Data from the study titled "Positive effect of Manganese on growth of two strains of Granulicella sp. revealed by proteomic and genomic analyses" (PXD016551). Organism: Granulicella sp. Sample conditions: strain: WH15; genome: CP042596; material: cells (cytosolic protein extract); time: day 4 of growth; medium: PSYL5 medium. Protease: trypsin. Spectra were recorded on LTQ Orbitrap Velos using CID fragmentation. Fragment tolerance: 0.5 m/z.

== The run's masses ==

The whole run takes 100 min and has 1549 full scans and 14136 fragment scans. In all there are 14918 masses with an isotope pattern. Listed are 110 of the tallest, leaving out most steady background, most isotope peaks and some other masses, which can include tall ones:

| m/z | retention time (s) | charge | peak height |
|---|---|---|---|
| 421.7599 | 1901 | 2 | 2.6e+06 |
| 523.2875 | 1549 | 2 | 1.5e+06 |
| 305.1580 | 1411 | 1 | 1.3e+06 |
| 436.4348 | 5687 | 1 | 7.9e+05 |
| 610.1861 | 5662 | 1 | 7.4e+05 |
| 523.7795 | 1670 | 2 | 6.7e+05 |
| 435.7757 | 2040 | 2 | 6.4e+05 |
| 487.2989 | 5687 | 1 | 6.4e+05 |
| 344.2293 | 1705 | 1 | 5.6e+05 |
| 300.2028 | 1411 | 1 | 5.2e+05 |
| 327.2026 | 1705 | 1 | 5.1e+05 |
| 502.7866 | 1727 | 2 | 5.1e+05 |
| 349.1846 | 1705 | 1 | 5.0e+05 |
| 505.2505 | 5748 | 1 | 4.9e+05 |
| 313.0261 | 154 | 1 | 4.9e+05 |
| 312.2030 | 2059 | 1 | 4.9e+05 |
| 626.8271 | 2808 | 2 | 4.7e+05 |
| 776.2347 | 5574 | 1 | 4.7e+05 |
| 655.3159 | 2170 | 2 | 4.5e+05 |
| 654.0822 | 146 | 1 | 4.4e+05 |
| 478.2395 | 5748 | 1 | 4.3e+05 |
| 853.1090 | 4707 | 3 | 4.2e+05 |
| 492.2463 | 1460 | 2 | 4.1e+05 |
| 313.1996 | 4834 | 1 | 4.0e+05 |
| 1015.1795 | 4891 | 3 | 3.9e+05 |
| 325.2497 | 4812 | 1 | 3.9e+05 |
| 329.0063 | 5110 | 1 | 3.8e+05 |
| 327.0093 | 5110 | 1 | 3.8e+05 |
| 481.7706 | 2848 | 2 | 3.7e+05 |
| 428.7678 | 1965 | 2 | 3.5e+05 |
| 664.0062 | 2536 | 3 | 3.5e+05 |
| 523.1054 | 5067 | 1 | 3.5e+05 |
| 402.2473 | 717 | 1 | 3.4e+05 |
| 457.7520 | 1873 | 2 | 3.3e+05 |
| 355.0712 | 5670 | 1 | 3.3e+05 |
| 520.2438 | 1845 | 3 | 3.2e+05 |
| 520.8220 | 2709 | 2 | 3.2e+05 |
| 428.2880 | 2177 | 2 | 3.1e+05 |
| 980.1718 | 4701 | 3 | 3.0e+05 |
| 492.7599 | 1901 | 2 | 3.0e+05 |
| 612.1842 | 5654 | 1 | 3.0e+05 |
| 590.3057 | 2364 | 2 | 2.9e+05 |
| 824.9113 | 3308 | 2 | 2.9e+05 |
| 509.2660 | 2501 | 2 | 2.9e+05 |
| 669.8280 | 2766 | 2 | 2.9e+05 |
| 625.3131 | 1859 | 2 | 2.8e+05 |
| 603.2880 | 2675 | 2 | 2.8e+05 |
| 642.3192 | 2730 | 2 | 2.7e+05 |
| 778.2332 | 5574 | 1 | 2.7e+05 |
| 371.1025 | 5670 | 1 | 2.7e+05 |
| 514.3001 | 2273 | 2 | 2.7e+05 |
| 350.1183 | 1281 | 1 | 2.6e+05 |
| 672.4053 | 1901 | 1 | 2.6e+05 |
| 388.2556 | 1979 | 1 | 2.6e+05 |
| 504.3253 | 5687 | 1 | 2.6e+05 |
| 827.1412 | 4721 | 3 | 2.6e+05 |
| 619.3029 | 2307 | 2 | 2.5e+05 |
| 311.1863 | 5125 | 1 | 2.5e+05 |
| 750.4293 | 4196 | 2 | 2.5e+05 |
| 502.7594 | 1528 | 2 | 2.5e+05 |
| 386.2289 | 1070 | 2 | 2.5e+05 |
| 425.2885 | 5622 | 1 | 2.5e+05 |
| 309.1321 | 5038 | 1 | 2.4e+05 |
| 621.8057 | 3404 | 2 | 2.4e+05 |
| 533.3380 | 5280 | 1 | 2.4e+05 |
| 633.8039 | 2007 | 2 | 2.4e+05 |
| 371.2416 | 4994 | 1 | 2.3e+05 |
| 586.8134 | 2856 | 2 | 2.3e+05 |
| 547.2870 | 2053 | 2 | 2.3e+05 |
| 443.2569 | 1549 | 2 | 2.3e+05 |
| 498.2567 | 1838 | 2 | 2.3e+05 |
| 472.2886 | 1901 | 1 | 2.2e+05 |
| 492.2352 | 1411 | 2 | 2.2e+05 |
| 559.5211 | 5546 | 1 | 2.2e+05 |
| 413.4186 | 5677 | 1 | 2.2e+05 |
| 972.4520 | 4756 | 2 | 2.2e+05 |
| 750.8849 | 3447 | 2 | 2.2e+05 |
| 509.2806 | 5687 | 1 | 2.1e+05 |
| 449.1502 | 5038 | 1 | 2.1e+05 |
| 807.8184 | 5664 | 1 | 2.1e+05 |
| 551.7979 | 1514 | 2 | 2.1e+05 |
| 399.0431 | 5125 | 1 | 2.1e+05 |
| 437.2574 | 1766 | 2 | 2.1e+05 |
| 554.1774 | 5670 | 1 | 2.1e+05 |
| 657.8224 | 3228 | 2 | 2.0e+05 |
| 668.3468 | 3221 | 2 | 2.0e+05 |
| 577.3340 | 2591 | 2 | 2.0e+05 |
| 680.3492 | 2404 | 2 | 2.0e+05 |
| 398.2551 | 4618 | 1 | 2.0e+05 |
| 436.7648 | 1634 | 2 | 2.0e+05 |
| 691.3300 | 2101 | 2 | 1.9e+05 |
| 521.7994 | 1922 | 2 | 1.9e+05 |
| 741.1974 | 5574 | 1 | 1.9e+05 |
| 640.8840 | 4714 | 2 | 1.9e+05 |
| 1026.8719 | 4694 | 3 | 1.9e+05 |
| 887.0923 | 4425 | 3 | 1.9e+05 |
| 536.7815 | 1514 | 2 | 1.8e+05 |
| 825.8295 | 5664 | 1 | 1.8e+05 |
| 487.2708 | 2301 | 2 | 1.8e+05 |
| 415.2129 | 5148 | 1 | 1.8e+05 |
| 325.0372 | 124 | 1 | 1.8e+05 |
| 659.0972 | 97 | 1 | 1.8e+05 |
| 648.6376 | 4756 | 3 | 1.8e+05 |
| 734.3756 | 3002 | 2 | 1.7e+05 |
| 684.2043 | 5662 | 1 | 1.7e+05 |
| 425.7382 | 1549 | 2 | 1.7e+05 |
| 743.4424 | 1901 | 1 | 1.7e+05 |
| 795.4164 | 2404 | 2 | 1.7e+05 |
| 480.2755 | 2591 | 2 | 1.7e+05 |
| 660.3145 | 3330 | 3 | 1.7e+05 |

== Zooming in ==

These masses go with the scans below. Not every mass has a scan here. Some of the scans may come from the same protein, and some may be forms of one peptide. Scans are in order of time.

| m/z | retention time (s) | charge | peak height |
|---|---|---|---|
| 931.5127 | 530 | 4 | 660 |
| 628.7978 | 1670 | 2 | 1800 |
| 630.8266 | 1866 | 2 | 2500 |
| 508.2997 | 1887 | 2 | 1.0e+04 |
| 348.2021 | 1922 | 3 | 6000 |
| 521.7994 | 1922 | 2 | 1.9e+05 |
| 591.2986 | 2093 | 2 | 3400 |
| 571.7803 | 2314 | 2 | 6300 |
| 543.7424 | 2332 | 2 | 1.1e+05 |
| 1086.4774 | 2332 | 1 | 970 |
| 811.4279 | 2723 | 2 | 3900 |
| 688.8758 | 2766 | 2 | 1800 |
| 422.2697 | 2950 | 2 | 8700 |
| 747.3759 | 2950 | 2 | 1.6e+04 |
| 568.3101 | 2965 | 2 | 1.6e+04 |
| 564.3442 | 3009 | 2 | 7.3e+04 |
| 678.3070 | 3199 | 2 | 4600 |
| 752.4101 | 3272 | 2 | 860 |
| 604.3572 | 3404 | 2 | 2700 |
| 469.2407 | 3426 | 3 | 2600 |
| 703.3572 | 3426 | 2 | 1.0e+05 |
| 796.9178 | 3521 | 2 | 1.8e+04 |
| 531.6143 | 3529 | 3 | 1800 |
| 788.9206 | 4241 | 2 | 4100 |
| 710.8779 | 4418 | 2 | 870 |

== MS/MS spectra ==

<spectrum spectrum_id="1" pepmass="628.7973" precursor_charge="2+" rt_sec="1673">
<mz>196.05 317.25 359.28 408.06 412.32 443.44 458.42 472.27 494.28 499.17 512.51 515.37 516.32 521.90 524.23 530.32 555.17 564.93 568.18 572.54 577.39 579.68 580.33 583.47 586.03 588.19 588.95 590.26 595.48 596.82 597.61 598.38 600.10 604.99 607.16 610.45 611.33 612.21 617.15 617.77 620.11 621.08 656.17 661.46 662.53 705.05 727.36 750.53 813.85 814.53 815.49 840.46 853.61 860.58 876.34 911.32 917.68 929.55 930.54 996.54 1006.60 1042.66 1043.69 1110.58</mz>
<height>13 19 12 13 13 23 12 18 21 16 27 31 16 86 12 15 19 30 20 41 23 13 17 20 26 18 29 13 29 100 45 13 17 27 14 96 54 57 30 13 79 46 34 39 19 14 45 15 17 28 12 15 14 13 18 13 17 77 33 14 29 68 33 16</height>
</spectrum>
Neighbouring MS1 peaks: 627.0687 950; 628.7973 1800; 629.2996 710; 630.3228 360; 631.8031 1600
Candidate sequences:
- ITIDSATM[+15.9949]M[+15.9949]NK (very strong)
Source protein: 1-deoxy-D-xylulose 5-phosphate reductoisomerase (dxr, A0A7W7Z9A3, Granulicella aggregans)
Labelled peaks: y7(2+) or y3 (408.06), b4 (443.44), b5-H2O (512.51), y9(2+) (521.90), b5 (530.32), y4 (555.17), y10(2+) (572.54), b6-H2O (583.47), precursor-H2O(2+) (620.11), y5 (656.17), y6 (727.36), y7 (814.53), y7 13C (815.49), y8 (929.55), y8 13C (930.54), b9 (996.54), y9 (1042.66), y9 13C (1043.69), b10 (1110.58)

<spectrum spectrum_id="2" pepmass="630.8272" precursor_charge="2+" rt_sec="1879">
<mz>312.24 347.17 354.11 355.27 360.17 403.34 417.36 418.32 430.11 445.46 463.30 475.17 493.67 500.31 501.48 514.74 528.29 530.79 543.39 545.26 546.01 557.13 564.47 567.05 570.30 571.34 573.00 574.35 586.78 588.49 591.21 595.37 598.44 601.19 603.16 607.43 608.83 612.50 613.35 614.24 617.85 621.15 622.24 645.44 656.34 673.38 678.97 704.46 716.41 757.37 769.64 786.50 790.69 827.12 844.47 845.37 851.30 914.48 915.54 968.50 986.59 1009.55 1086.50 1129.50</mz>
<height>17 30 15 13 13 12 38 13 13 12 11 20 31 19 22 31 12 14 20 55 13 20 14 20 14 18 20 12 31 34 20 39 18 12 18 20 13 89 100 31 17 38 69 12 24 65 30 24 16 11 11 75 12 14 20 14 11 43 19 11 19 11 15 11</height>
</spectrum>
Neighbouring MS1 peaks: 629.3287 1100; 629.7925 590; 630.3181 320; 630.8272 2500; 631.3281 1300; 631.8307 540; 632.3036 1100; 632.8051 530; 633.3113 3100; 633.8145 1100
Candidate sequences:
- AGFAQLQQGGQR (very strong)
Source protein: Lysine--tRNA ligase (lysS, A0A4Q0T0I9, Granulicella sibirica)
Labelled peaks: b4 (347.17), y3 (360.17), y4 (417.36), y4 13C (418.32), b5 (475.17), y9(2+) (493.67), y5-NH3 (528.29), y5 (545.26), y10(2+) (567.05), b6-H2O (570.30), b6-NH3 (571.34), y11(2+) (595.37), precursor-H2O(2+) (622.24), y6-NH3 (656.34), y6 (673.38), b7 (716.41), y7 (786.50), b8 (844.47), y8 (914.48), y8 13C (915.54), y9-NH3 (968.50), b11 (1086.50)

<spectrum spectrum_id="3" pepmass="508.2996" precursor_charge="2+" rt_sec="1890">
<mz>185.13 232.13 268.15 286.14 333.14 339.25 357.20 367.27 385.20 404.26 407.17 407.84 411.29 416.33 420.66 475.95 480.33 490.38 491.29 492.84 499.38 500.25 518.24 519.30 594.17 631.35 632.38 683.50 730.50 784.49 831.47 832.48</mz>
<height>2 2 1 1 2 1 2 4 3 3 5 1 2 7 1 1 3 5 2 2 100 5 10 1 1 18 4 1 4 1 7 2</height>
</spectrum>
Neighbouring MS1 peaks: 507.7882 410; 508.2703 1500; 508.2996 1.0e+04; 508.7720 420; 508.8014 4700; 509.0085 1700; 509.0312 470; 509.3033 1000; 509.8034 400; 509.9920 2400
Candidate sequences:
- LATVINATGR (very strong)
Source protein: Large ribosomal subunit protein uL10 (rplJ, A0A7W7ZAT0, Granulicella aggregans)
Labelled peaks: b2 (185.13), y2 (232.13), b3-H2O (268.15), b3 (286.14), y3 (333.14), b4-H2O (367.27), b4 (385.20), y4 (404.26), y8(2+) (416.33), b5-H2O (480.33), precursor-H2O(2+) (499.38), y5 (518.24), y5 13C (519.30), y6 (631.35), y6 13C (632.38), y7 (730.50), b8 (784.49), y8 (831.47), y8 13C (832.48)

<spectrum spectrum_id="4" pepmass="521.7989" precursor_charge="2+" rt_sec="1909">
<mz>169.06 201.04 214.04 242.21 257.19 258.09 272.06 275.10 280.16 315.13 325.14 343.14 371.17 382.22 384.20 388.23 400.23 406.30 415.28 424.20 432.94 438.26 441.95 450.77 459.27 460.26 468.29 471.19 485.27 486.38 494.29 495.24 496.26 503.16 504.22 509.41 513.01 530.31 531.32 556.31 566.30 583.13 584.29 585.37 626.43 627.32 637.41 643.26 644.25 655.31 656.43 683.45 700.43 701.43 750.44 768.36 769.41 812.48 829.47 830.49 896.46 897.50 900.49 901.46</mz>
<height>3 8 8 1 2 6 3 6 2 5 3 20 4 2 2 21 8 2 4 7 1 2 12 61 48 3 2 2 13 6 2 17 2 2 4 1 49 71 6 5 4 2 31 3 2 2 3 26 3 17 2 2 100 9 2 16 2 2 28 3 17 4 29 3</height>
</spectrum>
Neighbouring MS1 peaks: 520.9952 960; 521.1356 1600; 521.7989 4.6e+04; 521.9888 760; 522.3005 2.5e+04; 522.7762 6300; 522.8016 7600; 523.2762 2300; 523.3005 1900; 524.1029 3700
Candidate sequences:
- AAAEGIAALQK (very strong)
Source protein: Carbamoyl phosphate synthase large chain (carB, A0A7W7ZDL1, Granulicella aggregans)
Labelled peaks: b3 (214.04), y2-H2O (257.19), y2-NH3 (258.09), y2 (275.10), a4 (315.13), b4-H2O (325.14), b4 (343.14), y3-NH3 (371.17), y3 (388.23), b5 (400.23), y8(2+) (415.28), y9-H2O(2+) (441.95), y9(2+) (450.77), y4 (459.27), y4 13C (460.26), a6 (485.27), b6-H2O (495.24), b6-H2O 13C (496.26), precursor-H2O(2+) (513.01), y5 (530.31), y5 13C (531.32), a7 (556.31), b7-H2O (566.30), b7 (584.29), b7 13C (585.37), b8-H2O (637.41), y6 (643.26), y6 13C (644.25), b8 (655.31), b8 13C (656.43), y7 (700.43), y7 13C (701.43), b9 (768.36), b9 13C (769.41), y8 (829.47), y8 13C (830.49), b10 (896.46), b10 13C (897.50), y9 (900.49), y9 13C (901.46)

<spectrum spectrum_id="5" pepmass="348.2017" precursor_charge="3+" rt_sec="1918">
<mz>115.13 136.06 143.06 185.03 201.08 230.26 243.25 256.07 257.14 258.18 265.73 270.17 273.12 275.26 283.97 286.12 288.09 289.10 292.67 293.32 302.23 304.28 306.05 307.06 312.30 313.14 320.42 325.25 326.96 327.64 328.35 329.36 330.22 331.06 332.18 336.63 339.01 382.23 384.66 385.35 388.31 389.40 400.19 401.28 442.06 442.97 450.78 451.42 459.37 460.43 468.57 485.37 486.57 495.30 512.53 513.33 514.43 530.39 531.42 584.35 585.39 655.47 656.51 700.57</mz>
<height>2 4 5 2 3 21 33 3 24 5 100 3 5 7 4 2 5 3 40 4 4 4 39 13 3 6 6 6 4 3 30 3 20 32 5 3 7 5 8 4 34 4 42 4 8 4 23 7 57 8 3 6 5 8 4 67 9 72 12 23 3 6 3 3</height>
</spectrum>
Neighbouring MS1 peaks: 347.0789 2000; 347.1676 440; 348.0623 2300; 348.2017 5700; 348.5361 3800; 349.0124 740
Same neutral mass as scan 4, in a different charge state and at about the same time. The peaks in common include that scan's b7, b8, y2, y3, y4, y5, y7 and y9(2+).
Candidate sequences:
- AAAEGIAALQK (very strong)
Source protein: Carbamoyl phosphate synthase large chain (carB, A0A7W7ZDL1, Granulicella aggregans)
Labelled peaks: a2 (115.13), b2 (143.06), y4(2+) (230.26), b6(2+) or y2-H2O (257.14), y5(2+) (265.73), y2 (275.26), b7(2+) (292.67), b4-H2O (325.25), b8(2+) (328.35), b5-H2O (382.23), y3 (388.31), y3 13C (389.40), b5 (400.19), b5 13C (401.28), y9(2+) (450.78), y4 (459.37), y4 13C (460.43), b6-H2O (495.30), b6 (513.33), b6 13C (514.43), y5 (530.39), y5 13C (531.42), b7 (584.35), b7 13C (585.39), b8 (655.47), b8 13C (656.51), y7 (700.57)

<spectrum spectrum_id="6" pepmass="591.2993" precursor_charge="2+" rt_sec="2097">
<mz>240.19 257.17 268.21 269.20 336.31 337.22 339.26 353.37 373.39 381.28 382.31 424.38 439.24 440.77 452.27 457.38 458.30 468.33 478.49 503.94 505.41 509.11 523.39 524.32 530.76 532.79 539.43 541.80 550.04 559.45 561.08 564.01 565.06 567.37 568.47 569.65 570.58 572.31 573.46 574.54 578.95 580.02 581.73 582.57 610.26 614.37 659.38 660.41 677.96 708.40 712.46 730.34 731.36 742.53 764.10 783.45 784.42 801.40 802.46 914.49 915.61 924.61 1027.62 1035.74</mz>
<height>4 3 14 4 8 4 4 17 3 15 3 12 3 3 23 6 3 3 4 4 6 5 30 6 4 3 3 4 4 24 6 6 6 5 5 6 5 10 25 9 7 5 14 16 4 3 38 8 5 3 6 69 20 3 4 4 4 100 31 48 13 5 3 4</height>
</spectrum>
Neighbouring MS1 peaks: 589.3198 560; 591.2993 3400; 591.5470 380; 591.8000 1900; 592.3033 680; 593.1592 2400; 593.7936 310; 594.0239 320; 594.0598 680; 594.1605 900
Candidate sequences:
- GPIIAASDYM[+15.9949]K (very strong)
Source protein: Pyruvate dehydrogenase E1 component (GRAN_2871, A0A4V1L5J8, Granulicella sibirica)
Labelled peaks: a3 (240.19), b3 (268.21), a4 (353.37), b4 (381.28), b4 13C (382.31), a5 (424.38), y3-H2O (439.24), b5 (452.27), y3 (457.38), b6-H2O (505.41), b6 (523.39), b6 13C (524.32), y4 (572.31), precursor-H2O(2+) (582.57), y5 (659.38), y5 13C (660.41), y6 (730.34), y6 13C (731.36), y7-H2O (783.45), y7-NH3 (784.42), y7 (801.40), y7 13C (802.46), y8 (914.49), y8 13C (915.61), y9 (1027.62)

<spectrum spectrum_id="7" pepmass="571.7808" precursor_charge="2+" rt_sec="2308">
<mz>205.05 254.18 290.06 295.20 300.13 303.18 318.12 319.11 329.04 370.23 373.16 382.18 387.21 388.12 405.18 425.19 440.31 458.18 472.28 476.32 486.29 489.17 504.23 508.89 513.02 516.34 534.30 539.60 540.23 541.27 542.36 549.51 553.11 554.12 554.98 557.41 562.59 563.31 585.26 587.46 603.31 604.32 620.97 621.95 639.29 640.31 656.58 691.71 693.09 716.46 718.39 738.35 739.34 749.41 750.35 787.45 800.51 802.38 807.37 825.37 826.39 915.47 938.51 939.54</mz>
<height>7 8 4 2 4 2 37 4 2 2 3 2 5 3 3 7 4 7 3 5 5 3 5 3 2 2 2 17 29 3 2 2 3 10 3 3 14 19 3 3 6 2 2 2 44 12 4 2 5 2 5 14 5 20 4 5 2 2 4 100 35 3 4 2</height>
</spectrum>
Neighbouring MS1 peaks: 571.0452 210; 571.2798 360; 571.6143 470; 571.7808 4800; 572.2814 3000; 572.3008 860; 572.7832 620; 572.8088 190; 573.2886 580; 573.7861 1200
Candidate sequences:
- M[+15.9949]GISVVDSYR (very strong)
Source protein: Glutamate synthase (NADPH/NADH) large chain (HDF16_002487, A0A7W8E3S9, Granulicella aggregans)
Labelled peaks: b2 (205.05), a3 (290.06), b3-H2O (300.13), b3 (318.12), b4-H2O (387.21), b4 (405.18), y3 (425.19), b5-H2O (486.29), b5 (504.23), y4 (540.23), y4 13C (541.27), precursor-H2O(2+) (562.59), b6-H2O (585.26), b6 (603.31), b6 13C (604.32), y5 (639.29), y5 13C (640.31), b7 (718.39), y6 (738.35), y6 13C (739.34), y7-H2O (807.37), y7 (825.37), y7 13C (826.39), y8 (938.51), y8 13C (939.54)

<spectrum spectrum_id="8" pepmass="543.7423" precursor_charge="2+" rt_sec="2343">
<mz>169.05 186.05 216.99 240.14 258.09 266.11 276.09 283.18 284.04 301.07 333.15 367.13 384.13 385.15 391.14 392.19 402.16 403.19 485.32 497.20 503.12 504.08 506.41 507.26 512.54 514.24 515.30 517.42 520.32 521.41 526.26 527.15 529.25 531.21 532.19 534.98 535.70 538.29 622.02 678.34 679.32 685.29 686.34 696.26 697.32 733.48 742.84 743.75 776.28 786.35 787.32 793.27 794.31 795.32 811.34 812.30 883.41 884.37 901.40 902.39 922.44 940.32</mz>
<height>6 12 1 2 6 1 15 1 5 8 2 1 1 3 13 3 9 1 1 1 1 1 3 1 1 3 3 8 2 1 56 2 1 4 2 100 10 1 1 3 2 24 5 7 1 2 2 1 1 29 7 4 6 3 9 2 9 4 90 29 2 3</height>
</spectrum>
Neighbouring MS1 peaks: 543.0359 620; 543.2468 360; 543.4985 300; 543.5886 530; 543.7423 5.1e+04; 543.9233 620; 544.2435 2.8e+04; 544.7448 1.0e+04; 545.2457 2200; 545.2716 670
Candidate sequences:
- GQDTFFDEK (very strong)
Source protein: Carbamoyl phosphate synthase large chain (carB, A0A7W7ZDL1, Granulicella aggregans)
Labelled peaks: b2-NH3 (169.05), b2 (186.05), y2-H2O (258.09), y2 (276.09), b3-NH3 (284.04), b3 (301.07), b4-NH3 (385.15), y3 (391.14), y3 13C (392.19), b4 (402.16), b4 13C (403.19), y4-H2O (520.32), b5-H2O (531.21), precursor-H2O(2+) (534.98), precursor-NH3(2+) (535.70), b6-H2O (678.34), y5 (685.29), y5 13C (686.34), b6 (696.26), b6 13C (697.32), y6 (786.35), y6 13C (787.32), b7-H2O (793.27), b7-NH3 (794.31), b7-NH3 13C (795.32), b7 (811.34), b7 13C (812.30), y7-H2O (883.41), y7 (901.40), y7 13C (902.39), b8 (940.32)

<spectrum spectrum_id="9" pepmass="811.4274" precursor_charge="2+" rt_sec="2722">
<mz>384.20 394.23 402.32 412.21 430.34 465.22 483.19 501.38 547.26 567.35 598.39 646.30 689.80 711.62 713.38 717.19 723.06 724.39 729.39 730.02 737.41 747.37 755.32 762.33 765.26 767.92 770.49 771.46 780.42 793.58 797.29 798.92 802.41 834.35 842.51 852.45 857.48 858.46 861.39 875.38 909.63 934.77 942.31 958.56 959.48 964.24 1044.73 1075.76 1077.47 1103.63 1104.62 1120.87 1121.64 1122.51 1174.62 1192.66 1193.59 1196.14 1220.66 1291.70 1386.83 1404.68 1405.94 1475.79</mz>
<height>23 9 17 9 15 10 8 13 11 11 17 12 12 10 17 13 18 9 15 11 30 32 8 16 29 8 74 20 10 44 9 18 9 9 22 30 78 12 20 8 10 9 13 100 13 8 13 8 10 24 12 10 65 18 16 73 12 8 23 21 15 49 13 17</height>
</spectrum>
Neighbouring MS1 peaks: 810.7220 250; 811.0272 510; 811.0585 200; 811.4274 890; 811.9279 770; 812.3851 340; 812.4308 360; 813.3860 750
Candidate sequences:
- GVSSVAYTSGDPVALAK (very strong)
Source protein: Large ribosomal subunit protein uL10 (rplJ, A0A7W7ZAT0, Granulicella aggregans)
Labelled peaks: y4-H2O (384.20), y4 (402.32), b5-H2O (412.21), b5 (430.34), b6-H2O (483.19), y5 or b6 (501.38), y6 (598.39), b7-H2O or y13(2+) (646.30), y7 (713.38), b8-H2O (747.37), y8 (770.49), y8 13C (771.46), precursor-H2O(2+) (802.41), b9-H2O (834.35), b9 (852.45), y9 (857.48), y9 13C (858.46), y10 (958.56), y10 13C (959.48), y11-H2O or b12-H2O (1103.63), y11 (1121.64), y11 13C (1122.51), y12-H2O (1174.62), y12 (1192.66), y12 13C (1193.59), b13 (1220.66), y13 or b14 (1291.70), b15-H2O (1386.83), b15 (1404.68), b16 (1475.79)

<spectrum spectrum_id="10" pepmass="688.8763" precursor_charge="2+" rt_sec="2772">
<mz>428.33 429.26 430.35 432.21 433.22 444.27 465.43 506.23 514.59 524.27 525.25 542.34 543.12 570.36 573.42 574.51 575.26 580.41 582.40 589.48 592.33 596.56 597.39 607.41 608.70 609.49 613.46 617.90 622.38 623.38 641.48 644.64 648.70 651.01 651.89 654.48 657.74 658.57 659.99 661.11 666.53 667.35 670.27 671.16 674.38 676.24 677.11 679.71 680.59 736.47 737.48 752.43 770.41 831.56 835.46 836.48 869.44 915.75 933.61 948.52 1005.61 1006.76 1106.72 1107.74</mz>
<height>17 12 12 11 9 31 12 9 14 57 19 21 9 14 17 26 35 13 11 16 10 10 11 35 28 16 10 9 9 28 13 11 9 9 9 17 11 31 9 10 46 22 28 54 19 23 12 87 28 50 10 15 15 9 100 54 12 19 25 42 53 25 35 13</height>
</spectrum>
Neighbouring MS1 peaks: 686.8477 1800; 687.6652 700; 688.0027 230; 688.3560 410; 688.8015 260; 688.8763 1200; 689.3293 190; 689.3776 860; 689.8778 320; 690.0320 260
Candidate sequences:
- AAGATGIVEYPLSK (very strong)
Source protein: a variant or close relative of ATP phosphoribosyltransferase (hisG, A0A7W7ZB18, Granulicella aggregans)
Labelled peaks: b6 (429.26), y4 (444.27), b7 (542.34), y11(2+) or y5-H2O (589.48), y5 (607.41), y12(2+) (617.90), b8-H2O (623.38), b8 (641.48), precursor-H2O(2+) (679.71), y6 (736.47), y6 13C (737.48), b9-H2O (752.43), b9 (770.41), y7 (835.46), y7 13C (836.48), b10 (933.61), y8 (948.52), y9 (1005.61), y9 13C (1006.76), y10 (1106.72), y10 13C (1107.74)

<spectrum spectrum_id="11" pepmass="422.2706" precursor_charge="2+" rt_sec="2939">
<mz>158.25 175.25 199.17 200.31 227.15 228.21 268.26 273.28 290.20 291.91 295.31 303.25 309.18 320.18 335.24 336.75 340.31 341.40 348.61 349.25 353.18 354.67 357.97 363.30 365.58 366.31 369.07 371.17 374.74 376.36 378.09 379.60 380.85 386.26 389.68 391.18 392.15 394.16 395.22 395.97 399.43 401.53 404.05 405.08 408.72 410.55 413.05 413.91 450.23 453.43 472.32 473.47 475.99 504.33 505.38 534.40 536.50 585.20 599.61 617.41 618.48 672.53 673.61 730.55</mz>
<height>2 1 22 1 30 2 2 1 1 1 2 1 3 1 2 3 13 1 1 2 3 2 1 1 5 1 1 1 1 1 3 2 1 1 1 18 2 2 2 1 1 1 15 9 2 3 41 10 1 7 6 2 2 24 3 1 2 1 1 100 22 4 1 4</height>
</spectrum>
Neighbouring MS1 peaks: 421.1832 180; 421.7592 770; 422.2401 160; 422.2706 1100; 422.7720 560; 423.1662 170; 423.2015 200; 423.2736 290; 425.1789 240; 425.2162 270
Candidate sequences:
- ILLLTDR (very strong)
Source protein: Glutamate synthase (NADPH/NADH) large chain (HDF16_002487, A0A7W8E3S9, Granulicella aggregans)
Labelled peaks: a2 (199.17), b2 (227.15), y5(2+) (309.18), b3 (340.31), y3 (391.18), y3 13C (392.15), precursor-H2O(2+) (413.05), b4 (453.43), y4 (504.33), y4 13C (505.38), y5 (617.41), y5 13C (618.48), y6 (730.55)

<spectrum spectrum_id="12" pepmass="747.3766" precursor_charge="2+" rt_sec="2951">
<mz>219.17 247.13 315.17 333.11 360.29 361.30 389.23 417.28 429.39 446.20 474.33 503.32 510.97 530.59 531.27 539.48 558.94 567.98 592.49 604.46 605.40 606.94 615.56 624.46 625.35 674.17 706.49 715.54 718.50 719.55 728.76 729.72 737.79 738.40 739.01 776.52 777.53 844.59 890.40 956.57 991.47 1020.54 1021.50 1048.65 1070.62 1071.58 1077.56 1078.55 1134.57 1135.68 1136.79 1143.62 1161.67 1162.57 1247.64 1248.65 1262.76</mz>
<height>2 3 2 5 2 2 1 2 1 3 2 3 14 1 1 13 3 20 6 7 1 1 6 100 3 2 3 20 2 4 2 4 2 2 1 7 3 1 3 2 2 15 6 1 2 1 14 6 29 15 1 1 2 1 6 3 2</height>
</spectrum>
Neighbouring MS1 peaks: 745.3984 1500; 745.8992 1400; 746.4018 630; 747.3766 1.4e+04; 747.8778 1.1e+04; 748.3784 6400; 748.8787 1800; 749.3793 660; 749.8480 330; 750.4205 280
Candidate sequences:
- FVIGGPM[+15.9949]GDTGLTGR (very strong)
Source protein: S-adenosylmethionine synthase (metK, A0A4Q0SY18, Granulicella sibirica)
Labelled peaks: a2 (219.17), b2 (247.13), y3 (333.11), b5 (474.33), y5 (503.32), y10(2+) (510.97), y11(2+) (539.48), y12-H2O(2+) (558.94), y12(2+) (567.98), y6 (604.46), y6 13C (605.40), y13(2+) (624.46), y14(2+) (674.17), b7 (718.50), y7 (719.55), y8 (776.52), y8 13C (777.53), b9 (890.40), y10 (1020.54), y10 13C (1021.50), y11 (1077.56), y11 13C (1078.55), y12 (1134.57), y12 13C (1135.68), b12 (1161.67), b12 13C (1162.57), y13 (1247.64), y13 13C (1248.65)

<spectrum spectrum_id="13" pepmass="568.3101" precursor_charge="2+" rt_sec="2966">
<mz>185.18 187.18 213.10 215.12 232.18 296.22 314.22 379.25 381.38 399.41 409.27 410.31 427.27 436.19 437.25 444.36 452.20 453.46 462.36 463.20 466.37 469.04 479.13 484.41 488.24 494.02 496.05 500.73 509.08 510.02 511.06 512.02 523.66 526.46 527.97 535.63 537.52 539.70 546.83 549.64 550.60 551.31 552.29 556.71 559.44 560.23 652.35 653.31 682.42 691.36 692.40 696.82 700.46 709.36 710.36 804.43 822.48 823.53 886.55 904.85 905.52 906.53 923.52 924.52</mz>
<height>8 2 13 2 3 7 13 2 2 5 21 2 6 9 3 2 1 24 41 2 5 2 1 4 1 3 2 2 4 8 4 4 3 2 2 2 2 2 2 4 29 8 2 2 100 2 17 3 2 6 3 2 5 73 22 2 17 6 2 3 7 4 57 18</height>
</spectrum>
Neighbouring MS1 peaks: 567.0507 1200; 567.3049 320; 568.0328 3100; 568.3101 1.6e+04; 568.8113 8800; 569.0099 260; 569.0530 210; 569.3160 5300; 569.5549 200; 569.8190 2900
Candidate sequences:
- LVTLGTDGFGR (very strong)
Source protein: Pyruvate dehydrogenase E1 component (GRAN_2871, A0A4V1L5J8, Granulicella sibirica)
Labelled peaks: a2 (185.18), b2 (213.10), y2-NH3 (215.12), y2 (232.18), b3-H2O (296.22), b3 (314.22), y3 (379.25), a4 (399.41), b4-H2O (409.27), b4-H2O 13C (410.31), b4 (427.27), y4 (436.19), y4 13C (437.25), y9-H2O(2+) (453.46), y9(2+) (462.36), b5-H2O (466.37), b5 (484.41), y5 (551.31), y5 13C (552.29), precursor-H2O(2+) (559.44), y6 (652.35), y6 13C (653.31), b7-H2O (682.42), y7-H2O (691.36), b7 (700.46), y7 (709.36), y7 13C (710.36), y8 (822.48), y8 13C (823.53), b9-H2O (886.55), y9-H2O (905.52), y9 (923.52), y9 13C (924.52)

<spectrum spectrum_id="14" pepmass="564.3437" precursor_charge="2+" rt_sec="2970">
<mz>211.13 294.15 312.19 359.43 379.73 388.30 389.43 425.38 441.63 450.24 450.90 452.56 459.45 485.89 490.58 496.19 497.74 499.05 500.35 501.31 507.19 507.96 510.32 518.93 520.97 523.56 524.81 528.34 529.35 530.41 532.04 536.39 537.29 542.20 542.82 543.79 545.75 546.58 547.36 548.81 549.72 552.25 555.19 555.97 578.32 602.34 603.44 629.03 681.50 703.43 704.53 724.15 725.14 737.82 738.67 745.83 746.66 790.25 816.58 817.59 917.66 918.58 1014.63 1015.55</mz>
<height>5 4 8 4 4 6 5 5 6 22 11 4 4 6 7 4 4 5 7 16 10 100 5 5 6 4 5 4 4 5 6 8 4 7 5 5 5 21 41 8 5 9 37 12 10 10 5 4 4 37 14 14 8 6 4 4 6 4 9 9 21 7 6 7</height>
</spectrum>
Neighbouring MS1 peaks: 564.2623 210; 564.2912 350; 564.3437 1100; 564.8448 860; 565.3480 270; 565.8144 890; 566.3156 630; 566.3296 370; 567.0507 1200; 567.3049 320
Candidate sequences:
- IPTITTLAAAR (very strong)
Source protein: Carbamoyl phosphate synthase large chain (carB, A0A7W7ZDL1, Granulicella aggregans)
Labelled peaks: b2 (211.13), b3-H2O (294.15), b3 (312.19), y4 (388.30), b4 (425.38), y9-H2O(2+) (450.24), y5 (501.31), y10(2+) (507.96), precursor-H2O(2+) (555.19), y6 (602.34), y6 13C (603.44), y7 (703.43), y7 13C (704.53), y8 (816.58), y9 (917.66), y9 13C (918.58), y10 (1014.63)

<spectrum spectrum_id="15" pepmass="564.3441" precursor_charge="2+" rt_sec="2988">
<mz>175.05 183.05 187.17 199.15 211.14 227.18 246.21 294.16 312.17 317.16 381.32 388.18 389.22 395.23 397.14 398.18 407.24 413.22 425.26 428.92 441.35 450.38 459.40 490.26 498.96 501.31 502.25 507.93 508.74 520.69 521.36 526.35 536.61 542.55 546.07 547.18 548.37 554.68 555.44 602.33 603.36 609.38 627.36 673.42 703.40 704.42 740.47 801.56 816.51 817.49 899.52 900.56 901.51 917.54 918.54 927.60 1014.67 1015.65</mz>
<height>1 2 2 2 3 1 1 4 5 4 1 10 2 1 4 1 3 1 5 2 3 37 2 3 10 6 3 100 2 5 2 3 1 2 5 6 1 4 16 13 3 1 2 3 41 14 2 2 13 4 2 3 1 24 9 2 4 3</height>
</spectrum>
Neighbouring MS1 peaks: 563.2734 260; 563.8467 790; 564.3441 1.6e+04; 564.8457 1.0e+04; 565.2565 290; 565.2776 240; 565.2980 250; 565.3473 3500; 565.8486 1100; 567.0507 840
The same precursor as scan 14 and at about the same time. Shared peaks include scan 14's y4, y5, y6, y7, y8, y9, y10 and y10(2+).
Candidate sequences:
- IPTITTLAAAR (very strong)
Source protein: Carbamoyl phosphate synthase large chain (carB, A0A7W7ZDL1, Granulicella aggregans)
Labelled peaks: b2 (211.14), b3-H2O (294.16), b3 (312.17), y3 (317.16), y4 (388.18), y4 13C (389.22), b4-H2O (407.24), b4 (425.26), y9-H2O(2+) (450.38), y10-H2O(2+) (498.96), y5 (501.31), y5 13C (502.25), y10(2+) (507.93), b5 (526.35), precursor-H2O(2+) (555.44), y6 (602.33), y6 13C (603.36), b6-H2O (609.38), b6 (627.36), y7 (703.40), y7 13C (704.42), b7 (740.47), y8 (816.51), y8 13C (817.49), y9-NH3 (900.56), y9-NH3 13C (901.51), y9 (917.54), y9 13C (918.54), y10 (1014.67), y10 13C (1015.65)

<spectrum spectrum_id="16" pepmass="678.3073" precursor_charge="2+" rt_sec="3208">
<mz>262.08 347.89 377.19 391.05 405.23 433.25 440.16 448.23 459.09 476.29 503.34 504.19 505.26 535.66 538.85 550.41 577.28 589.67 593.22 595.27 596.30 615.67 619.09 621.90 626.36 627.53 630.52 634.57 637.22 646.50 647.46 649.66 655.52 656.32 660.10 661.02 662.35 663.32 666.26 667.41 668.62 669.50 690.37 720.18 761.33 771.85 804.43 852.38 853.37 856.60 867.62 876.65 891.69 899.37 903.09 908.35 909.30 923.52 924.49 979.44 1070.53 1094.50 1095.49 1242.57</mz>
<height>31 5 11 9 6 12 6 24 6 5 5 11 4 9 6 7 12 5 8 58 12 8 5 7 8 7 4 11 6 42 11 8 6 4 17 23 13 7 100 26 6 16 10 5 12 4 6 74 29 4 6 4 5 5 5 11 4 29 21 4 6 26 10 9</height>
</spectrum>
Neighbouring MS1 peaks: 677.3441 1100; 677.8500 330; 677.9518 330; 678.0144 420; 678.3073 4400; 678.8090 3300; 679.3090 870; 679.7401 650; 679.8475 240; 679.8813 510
Candidate sequences:
- IGDM[+15.9949]AWAFADSR (very strong)
Source protein: Pyruvate dehydrogenase E1 component (GRAN_2871, A0A4V1L5J8, Granulicella sibirica)
Labelled peaks: y2 (262.08), y3 (377.19), a4 (405.23), b4 (433.25), y4 (448.23), a5 (476.29), b5 (504.19), b5 13C (505.26), y9(2+) (535.66), y5-H2O (577.28), y10(2+) (593.22), y5 (595.27), y5 13C (596.30), y11(2+) (621.90), y6 (666.26), y6 13C (667.41), precursor-H2O(2+) (669.50), b6 (690.37), b7 (761.33), y7 (852.38), y7 13C (853.37), b8 (908.35), b8 13C (909.30), y8 (923.52), y8 13C (924.49), b9 (979.44), y9 (1070.53), b10 (1094.50), b10 13C (1095.49), y11 (1242.57)

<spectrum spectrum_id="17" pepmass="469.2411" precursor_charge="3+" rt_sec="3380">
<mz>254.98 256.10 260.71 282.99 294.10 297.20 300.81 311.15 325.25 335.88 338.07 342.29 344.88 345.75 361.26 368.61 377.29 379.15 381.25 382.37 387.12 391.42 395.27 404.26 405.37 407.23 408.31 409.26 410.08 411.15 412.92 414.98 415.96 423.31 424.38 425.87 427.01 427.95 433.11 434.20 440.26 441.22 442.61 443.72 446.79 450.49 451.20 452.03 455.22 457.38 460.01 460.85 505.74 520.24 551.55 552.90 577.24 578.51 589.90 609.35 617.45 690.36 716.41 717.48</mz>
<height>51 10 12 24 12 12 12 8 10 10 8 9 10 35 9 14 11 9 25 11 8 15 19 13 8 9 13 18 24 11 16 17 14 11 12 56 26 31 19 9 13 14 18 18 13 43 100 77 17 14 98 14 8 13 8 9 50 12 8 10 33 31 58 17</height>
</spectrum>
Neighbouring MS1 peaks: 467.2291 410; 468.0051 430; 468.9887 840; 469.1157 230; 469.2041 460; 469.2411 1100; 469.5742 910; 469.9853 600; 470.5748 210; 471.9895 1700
Candidate sequences:
- FPGVDTVLGPEM[+15.9949]K (very strong)
Source protein: Carbamoyl phosphate synthase large chain (carB, A0A7W7ZDL1, Granulicella aggregans)
Labelled peaks: y2 (294.10), y6(2+) (345.75), y7(2+) (395.27), y3 (423.31), y4 (520.24), y10(2+) (552.90), y5 (577.24), b6 (617.45), y6 (690.36), b7 (716.41), b7 13C (717.48)

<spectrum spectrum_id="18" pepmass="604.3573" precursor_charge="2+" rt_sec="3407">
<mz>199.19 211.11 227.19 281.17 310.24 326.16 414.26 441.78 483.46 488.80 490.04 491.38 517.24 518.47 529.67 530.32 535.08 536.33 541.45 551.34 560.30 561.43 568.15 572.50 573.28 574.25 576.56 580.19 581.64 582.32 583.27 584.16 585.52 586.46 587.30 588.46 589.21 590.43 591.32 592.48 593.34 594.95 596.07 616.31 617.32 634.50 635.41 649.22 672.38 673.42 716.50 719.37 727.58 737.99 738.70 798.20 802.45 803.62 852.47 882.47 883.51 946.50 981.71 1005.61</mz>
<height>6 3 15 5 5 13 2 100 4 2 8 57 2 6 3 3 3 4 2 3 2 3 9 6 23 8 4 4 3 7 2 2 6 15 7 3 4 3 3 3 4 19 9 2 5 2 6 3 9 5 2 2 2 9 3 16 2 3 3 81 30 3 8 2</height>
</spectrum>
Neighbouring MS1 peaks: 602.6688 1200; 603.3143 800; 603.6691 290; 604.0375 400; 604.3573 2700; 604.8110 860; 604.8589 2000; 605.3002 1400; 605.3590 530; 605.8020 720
Candidate sequences:
- LIVPIVPDEGR (strong)
Source protein: Pyruvate dehydrogenase E1 component (GRAN_2871, A0A4V1L5J8, Granulicella sibirica)
Labelled peaks: a2 (199.19), b2 (227.19), b3 (326.16), y8(2+) (441.78), y9(2+) (491.38), b5-H2O (518.47), b5 (536.33), y5 (573.28), y5 13C (574.25), b6 (635.41), y6 (672.38), y6 13C (673.42), y8 (882.47), y8 13C (883.51), y9 (981.71), a10 (1005.61)

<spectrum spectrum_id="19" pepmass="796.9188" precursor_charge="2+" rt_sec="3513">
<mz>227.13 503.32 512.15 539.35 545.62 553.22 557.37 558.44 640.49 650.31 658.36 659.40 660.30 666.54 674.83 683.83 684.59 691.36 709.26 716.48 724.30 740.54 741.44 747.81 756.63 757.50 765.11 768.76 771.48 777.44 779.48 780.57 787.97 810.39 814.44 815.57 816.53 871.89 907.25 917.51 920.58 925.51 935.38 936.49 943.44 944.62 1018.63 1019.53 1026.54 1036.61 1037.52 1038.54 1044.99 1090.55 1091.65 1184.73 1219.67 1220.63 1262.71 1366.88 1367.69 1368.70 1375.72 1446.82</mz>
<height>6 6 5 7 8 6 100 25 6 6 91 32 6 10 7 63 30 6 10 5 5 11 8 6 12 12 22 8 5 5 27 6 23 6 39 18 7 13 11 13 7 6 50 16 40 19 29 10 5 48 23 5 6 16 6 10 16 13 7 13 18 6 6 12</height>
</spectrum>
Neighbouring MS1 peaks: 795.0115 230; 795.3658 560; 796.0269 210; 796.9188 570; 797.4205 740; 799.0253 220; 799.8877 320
Candidate sequences:
- ILFEM[+15.9949]EGVTPELAK (very strong)
Source protein: Large ribosomal subunit protein uL16 (rplP, A0A4Q0SVK7, Granulicella sibirica)
Labelled peaks: b2 (227.13), b4 (503.32), y5-H2O (539.35), y5 (557.37), y5 13C (558.44), y6-H2O (640.49), b5 (650.31), y6 (658.36), y6 13C (659.40), y12-H2O(2+) (674.83), y12(2+) (683.83), y13(2+) or y7-NH3 (740.54), y7 (757.50), b6 (779.48), b6 13C (780.57), precursor-H2O(2+) (787.97), y8 (814.44), y8 13C (815.57), b8-H2O (917.51), y9-H2O (925.51), b8 (935.38), b8 13C (936.49), y9 (943.44), y9 13C (944.62), b9-H2O (1018.63), b9-H2O 13C (1019.53), b9 (1036.61), b9 13C (1037.52), y10 (1090.55), y10 13C (1091.65), y11 (1219.67), y11 13C (1220.63), b11 (1262.71), y12 (1366.88), b12 (1375.72), b13 (1446.82)

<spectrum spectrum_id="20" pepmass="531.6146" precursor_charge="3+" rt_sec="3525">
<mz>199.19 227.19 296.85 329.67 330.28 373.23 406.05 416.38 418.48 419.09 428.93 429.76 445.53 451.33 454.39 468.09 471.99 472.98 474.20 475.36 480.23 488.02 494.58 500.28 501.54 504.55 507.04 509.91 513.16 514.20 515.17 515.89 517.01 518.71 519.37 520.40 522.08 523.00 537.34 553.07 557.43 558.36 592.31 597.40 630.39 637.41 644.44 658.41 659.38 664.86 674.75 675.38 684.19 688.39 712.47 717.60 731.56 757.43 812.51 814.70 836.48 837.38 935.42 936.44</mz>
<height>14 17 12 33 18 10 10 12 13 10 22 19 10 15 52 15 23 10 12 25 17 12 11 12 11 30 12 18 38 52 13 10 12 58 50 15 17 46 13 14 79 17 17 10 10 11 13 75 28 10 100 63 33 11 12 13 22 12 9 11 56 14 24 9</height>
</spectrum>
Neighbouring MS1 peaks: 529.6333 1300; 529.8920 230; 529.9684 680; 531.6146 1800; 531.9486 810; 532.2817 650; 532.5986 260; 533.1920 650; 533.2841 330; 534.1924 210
The same neutral mass as scan 19, at another charge and at about the same time. Shared peaks include that scan's b2, b8, y5, y6, y7 and y12(2+).
Candidate sequences:
- ILFEM[+15.9949]EGVTPELAK (strong)
Source protein: Large ribosomal subunit protein uL16 (rplP, A0A4Q0SVK7, Granulicella sibirica)
Labelled peaks: a2 (199.19), b2 (227.19), y6(2+) (329.67), b9(2+) (518.71), y5 (557.43), y5 13C (558.36), y6 (658.41), y6 13C (659.38), y12(2+) (684.19), b12(2+) (688.39), y7 (757.43), b7 (836.48), b7 13C (837.38), b8 (935.42), b8 13C (936.44)

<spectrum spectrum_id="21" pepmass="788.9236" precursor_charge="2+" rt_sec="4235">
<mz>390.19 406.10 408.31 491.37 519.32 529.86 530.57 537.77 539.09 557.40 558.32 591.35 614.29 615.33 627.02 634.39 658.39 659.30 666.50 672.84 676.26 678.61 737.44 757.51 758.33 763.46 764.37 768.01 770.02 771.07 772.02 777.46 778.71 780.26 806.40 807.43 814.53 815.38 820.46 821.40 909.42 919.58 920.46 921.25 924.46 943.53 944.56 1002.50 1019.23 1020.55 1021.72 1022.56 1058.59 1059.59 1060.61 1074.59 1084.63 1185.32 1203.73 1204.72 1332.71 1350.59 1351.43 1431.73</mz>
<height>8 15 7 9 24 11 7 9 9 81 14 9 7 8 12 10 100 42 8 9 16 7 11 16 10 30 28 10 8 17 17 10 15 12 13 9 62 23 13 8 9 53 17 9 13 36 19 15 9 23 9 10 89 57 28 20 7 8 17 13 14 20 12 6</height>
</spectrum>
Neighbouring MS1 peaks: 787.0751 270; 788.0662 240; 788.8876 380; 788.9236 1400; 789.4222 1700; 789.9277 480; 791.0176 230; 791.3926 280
Relative to scan 20, the neutral mass is about 15.99 Da lighter. The peaks in common include scan 20's y5, y6 and y7. Moved by the same mass: that scan's b7 to 820.46, b8 to 919.58.
Candidate sequences:
- ILFEMEGVTPELAK (very strong)
Source protein: Large ribosomal subunit protein uL16 (rplP, A0A4Q0SVK7, Granulicella sibirica)
Labelled peaks: y10(2+) (537.77), y5 (557.40), y5 13C (558.32), b5 (634.39), y6 (658.39), y6 13C (659.30), y7 (757.51), y7 13C (758.33), b6 (763.46), precursor-H2O(2+) (780.26), y8 (814.53), y8 13C (815.38), b7 (820.46), b7 13C (821.40), b8 (919.58), b8 13C (920.46), y9 (943.53), y9 13C (944.56), b9-H2O (1002.50), b9 (1020.55), b9 13C (1021.72), y10 (1074.59), y11 (1203.73), y11 13C (1204.72), y12-H2O (1332.71), y12 (1350.59), y12 13C (1351.43)

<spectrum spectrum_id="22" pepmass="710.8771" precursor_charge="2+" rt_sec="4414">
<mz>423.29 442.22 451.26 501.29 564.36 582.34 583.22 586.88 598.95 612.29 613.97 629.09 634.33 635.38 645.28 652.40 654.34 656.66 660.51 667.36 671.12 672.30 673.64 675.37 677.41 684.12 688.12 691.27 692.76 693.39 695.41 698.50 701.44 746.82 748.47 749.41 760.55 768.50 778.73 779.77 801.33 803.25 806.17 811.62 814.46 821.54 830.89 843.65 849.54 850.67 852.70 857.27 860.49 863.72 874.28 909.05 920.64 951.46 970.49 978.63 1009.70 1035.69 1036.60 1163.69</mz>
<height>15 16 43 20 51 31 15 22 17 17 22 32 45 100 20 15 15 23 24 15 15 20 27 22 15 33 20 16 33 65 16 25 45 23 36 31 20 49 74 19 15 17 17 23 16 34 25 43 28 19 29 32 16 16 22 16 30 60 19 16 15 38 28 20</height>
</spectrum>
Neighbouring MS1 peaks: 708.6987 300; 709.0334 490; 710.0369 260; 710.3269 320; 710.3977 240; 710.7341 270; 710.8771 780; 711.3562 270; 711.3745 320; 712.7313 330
Candidate sequences:
- GSLQDATIALFER (strong)
Source protein: ATP phosphoribosyltransferase (hisG, A0A7W7ZB18, Granulicella aggregans)
Labelled peaks: y3 (451.26), b5 (501.29), y4 (564.36), y10(2+) (582.34), y5 (635.38), y6 (748.47), y7 (849.54), y7 13C (850.67), y8 (920.64), b10 (970.49), y9 (1035.69), y9 13C (1036.60), y10 (1163.69)

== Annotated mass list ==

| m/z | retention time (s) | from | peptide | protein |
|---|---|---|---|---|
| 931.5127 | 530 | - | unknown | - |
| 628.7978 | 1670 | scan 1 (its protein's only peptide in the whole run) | ITIDSATM[+15.9949]M[+15.9949]NK | dxr (rests on one peptide) |
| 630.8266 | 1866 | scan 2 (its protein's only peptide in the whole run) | AGFAQLQQGGQR | lysS (rests on one peptide) |
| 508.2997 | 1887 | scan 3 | LATVINATGR | rplJ |
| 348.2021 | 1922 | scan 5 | AAAEGIAALQK | carB |
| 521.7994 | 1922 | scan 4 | AAAEGIAALQK | carB |
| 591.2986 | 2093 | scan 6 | GPIIAASDYM[+15.9949]K | Pyruvate dehydrogenase E1 component (A0A4V1L5J8) |
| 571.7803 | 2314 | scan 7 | M[+15.9949]GISVVDSYR | Glutamate synthase (NADPH/NADH) large chain (A0A7W8E3S9) |
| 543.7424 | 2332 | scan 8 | GQDTFFDEK | carB |
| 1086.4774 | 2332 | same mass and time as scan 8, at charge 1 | GQDTFFDEK | carB |
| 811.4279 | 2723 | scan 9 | GVSSVAYTSGDPVALAK | rplJ |
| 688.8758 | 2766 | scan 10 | AAGATGIVEYPLSK | a variant or close relative of hisG |
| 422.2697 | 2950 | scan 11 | ILLLTDR | Glutamate synthase (NADPH/NADH) large chain (A0A7W8E3S9) |
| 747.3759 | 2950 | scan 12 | FVIGGPM[+15.9949]GDTGLTGR | metK |
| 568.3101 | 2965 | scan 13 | LVTLGTDGFGR | Pyruvate dehydrogenase E1 component (A0A4V1L5J8) |
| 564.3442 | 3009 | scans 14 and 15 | IPTITTLAAAR | carB |
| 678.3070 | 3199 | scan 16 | IGDM[+15.9949]AWAFADSR | Pyruvate dehydrogenase E1 component (A0A4V1L5J8) |
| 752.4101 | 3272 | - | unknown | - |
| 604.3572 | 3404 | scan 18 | LIVPIVPDEGR | Pyruvate dehydrogenase E1 component (A0A4V1L5J8) |
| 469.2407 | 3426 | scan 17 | FPGVDTVLGPEM[+15.9949]K | carB |
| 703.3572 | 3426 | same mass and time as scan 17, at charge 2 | FPGVDTVLGPEM[+15.9949]K | carB |
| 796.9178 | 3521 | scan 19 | ILFEM[+15.9949]EGVTPELAK | rplP |
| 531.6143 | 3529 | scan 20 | ILFEM[+15.9949]EGVTPELAK | rplP |
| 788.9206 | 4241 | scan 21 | ILFEMEGVTPELAK | rplP |
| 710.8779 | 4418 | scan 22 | GSLQDATIALFER | hisG |

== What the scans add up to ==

- Scans 3 and 9: 2 peptides of Large ribosomal subunit protein uL10 (rplJ, A0A7W7ZAT0, Granulicella aggregans). These scans cover residues 78-94 and 150-159 of its 269 residues.
- Scans 4, 5, 8, 14, 15 and 17: 4 peptides of Carbamoyl phosphate synthase large chain (carB, A0A7W7ZDL1, Granulicella aggregans). These scans cover residues 916-928, 1035-1043 and 1054-1075 of its 1097 residues.
- Scans 6, 13, 16 and 18: 4 peptides of Pyruvate dehydrogenase E1 component (GRAN_2871, A0A4V1L5J8, Granulicella sibirica). These scans cover residues 534-544, 627-638, 815-825 and 839-849 of its 905 residues.
- Scans 7 and 11: 2 peptides of Glutamate synthase (NADPH/NADH) large chain (HDF16_002487, A0A7W8E3S9, Granulicella aggregans). These scans cover residues 628-634 and 732-741 of its 1528 residues.
- Scans 10 and 22: 2 peptides of ATP phosphoribosyltransferase (hisG, A0A7W7ZB18, Granulicella aggregans) or of its close relatives.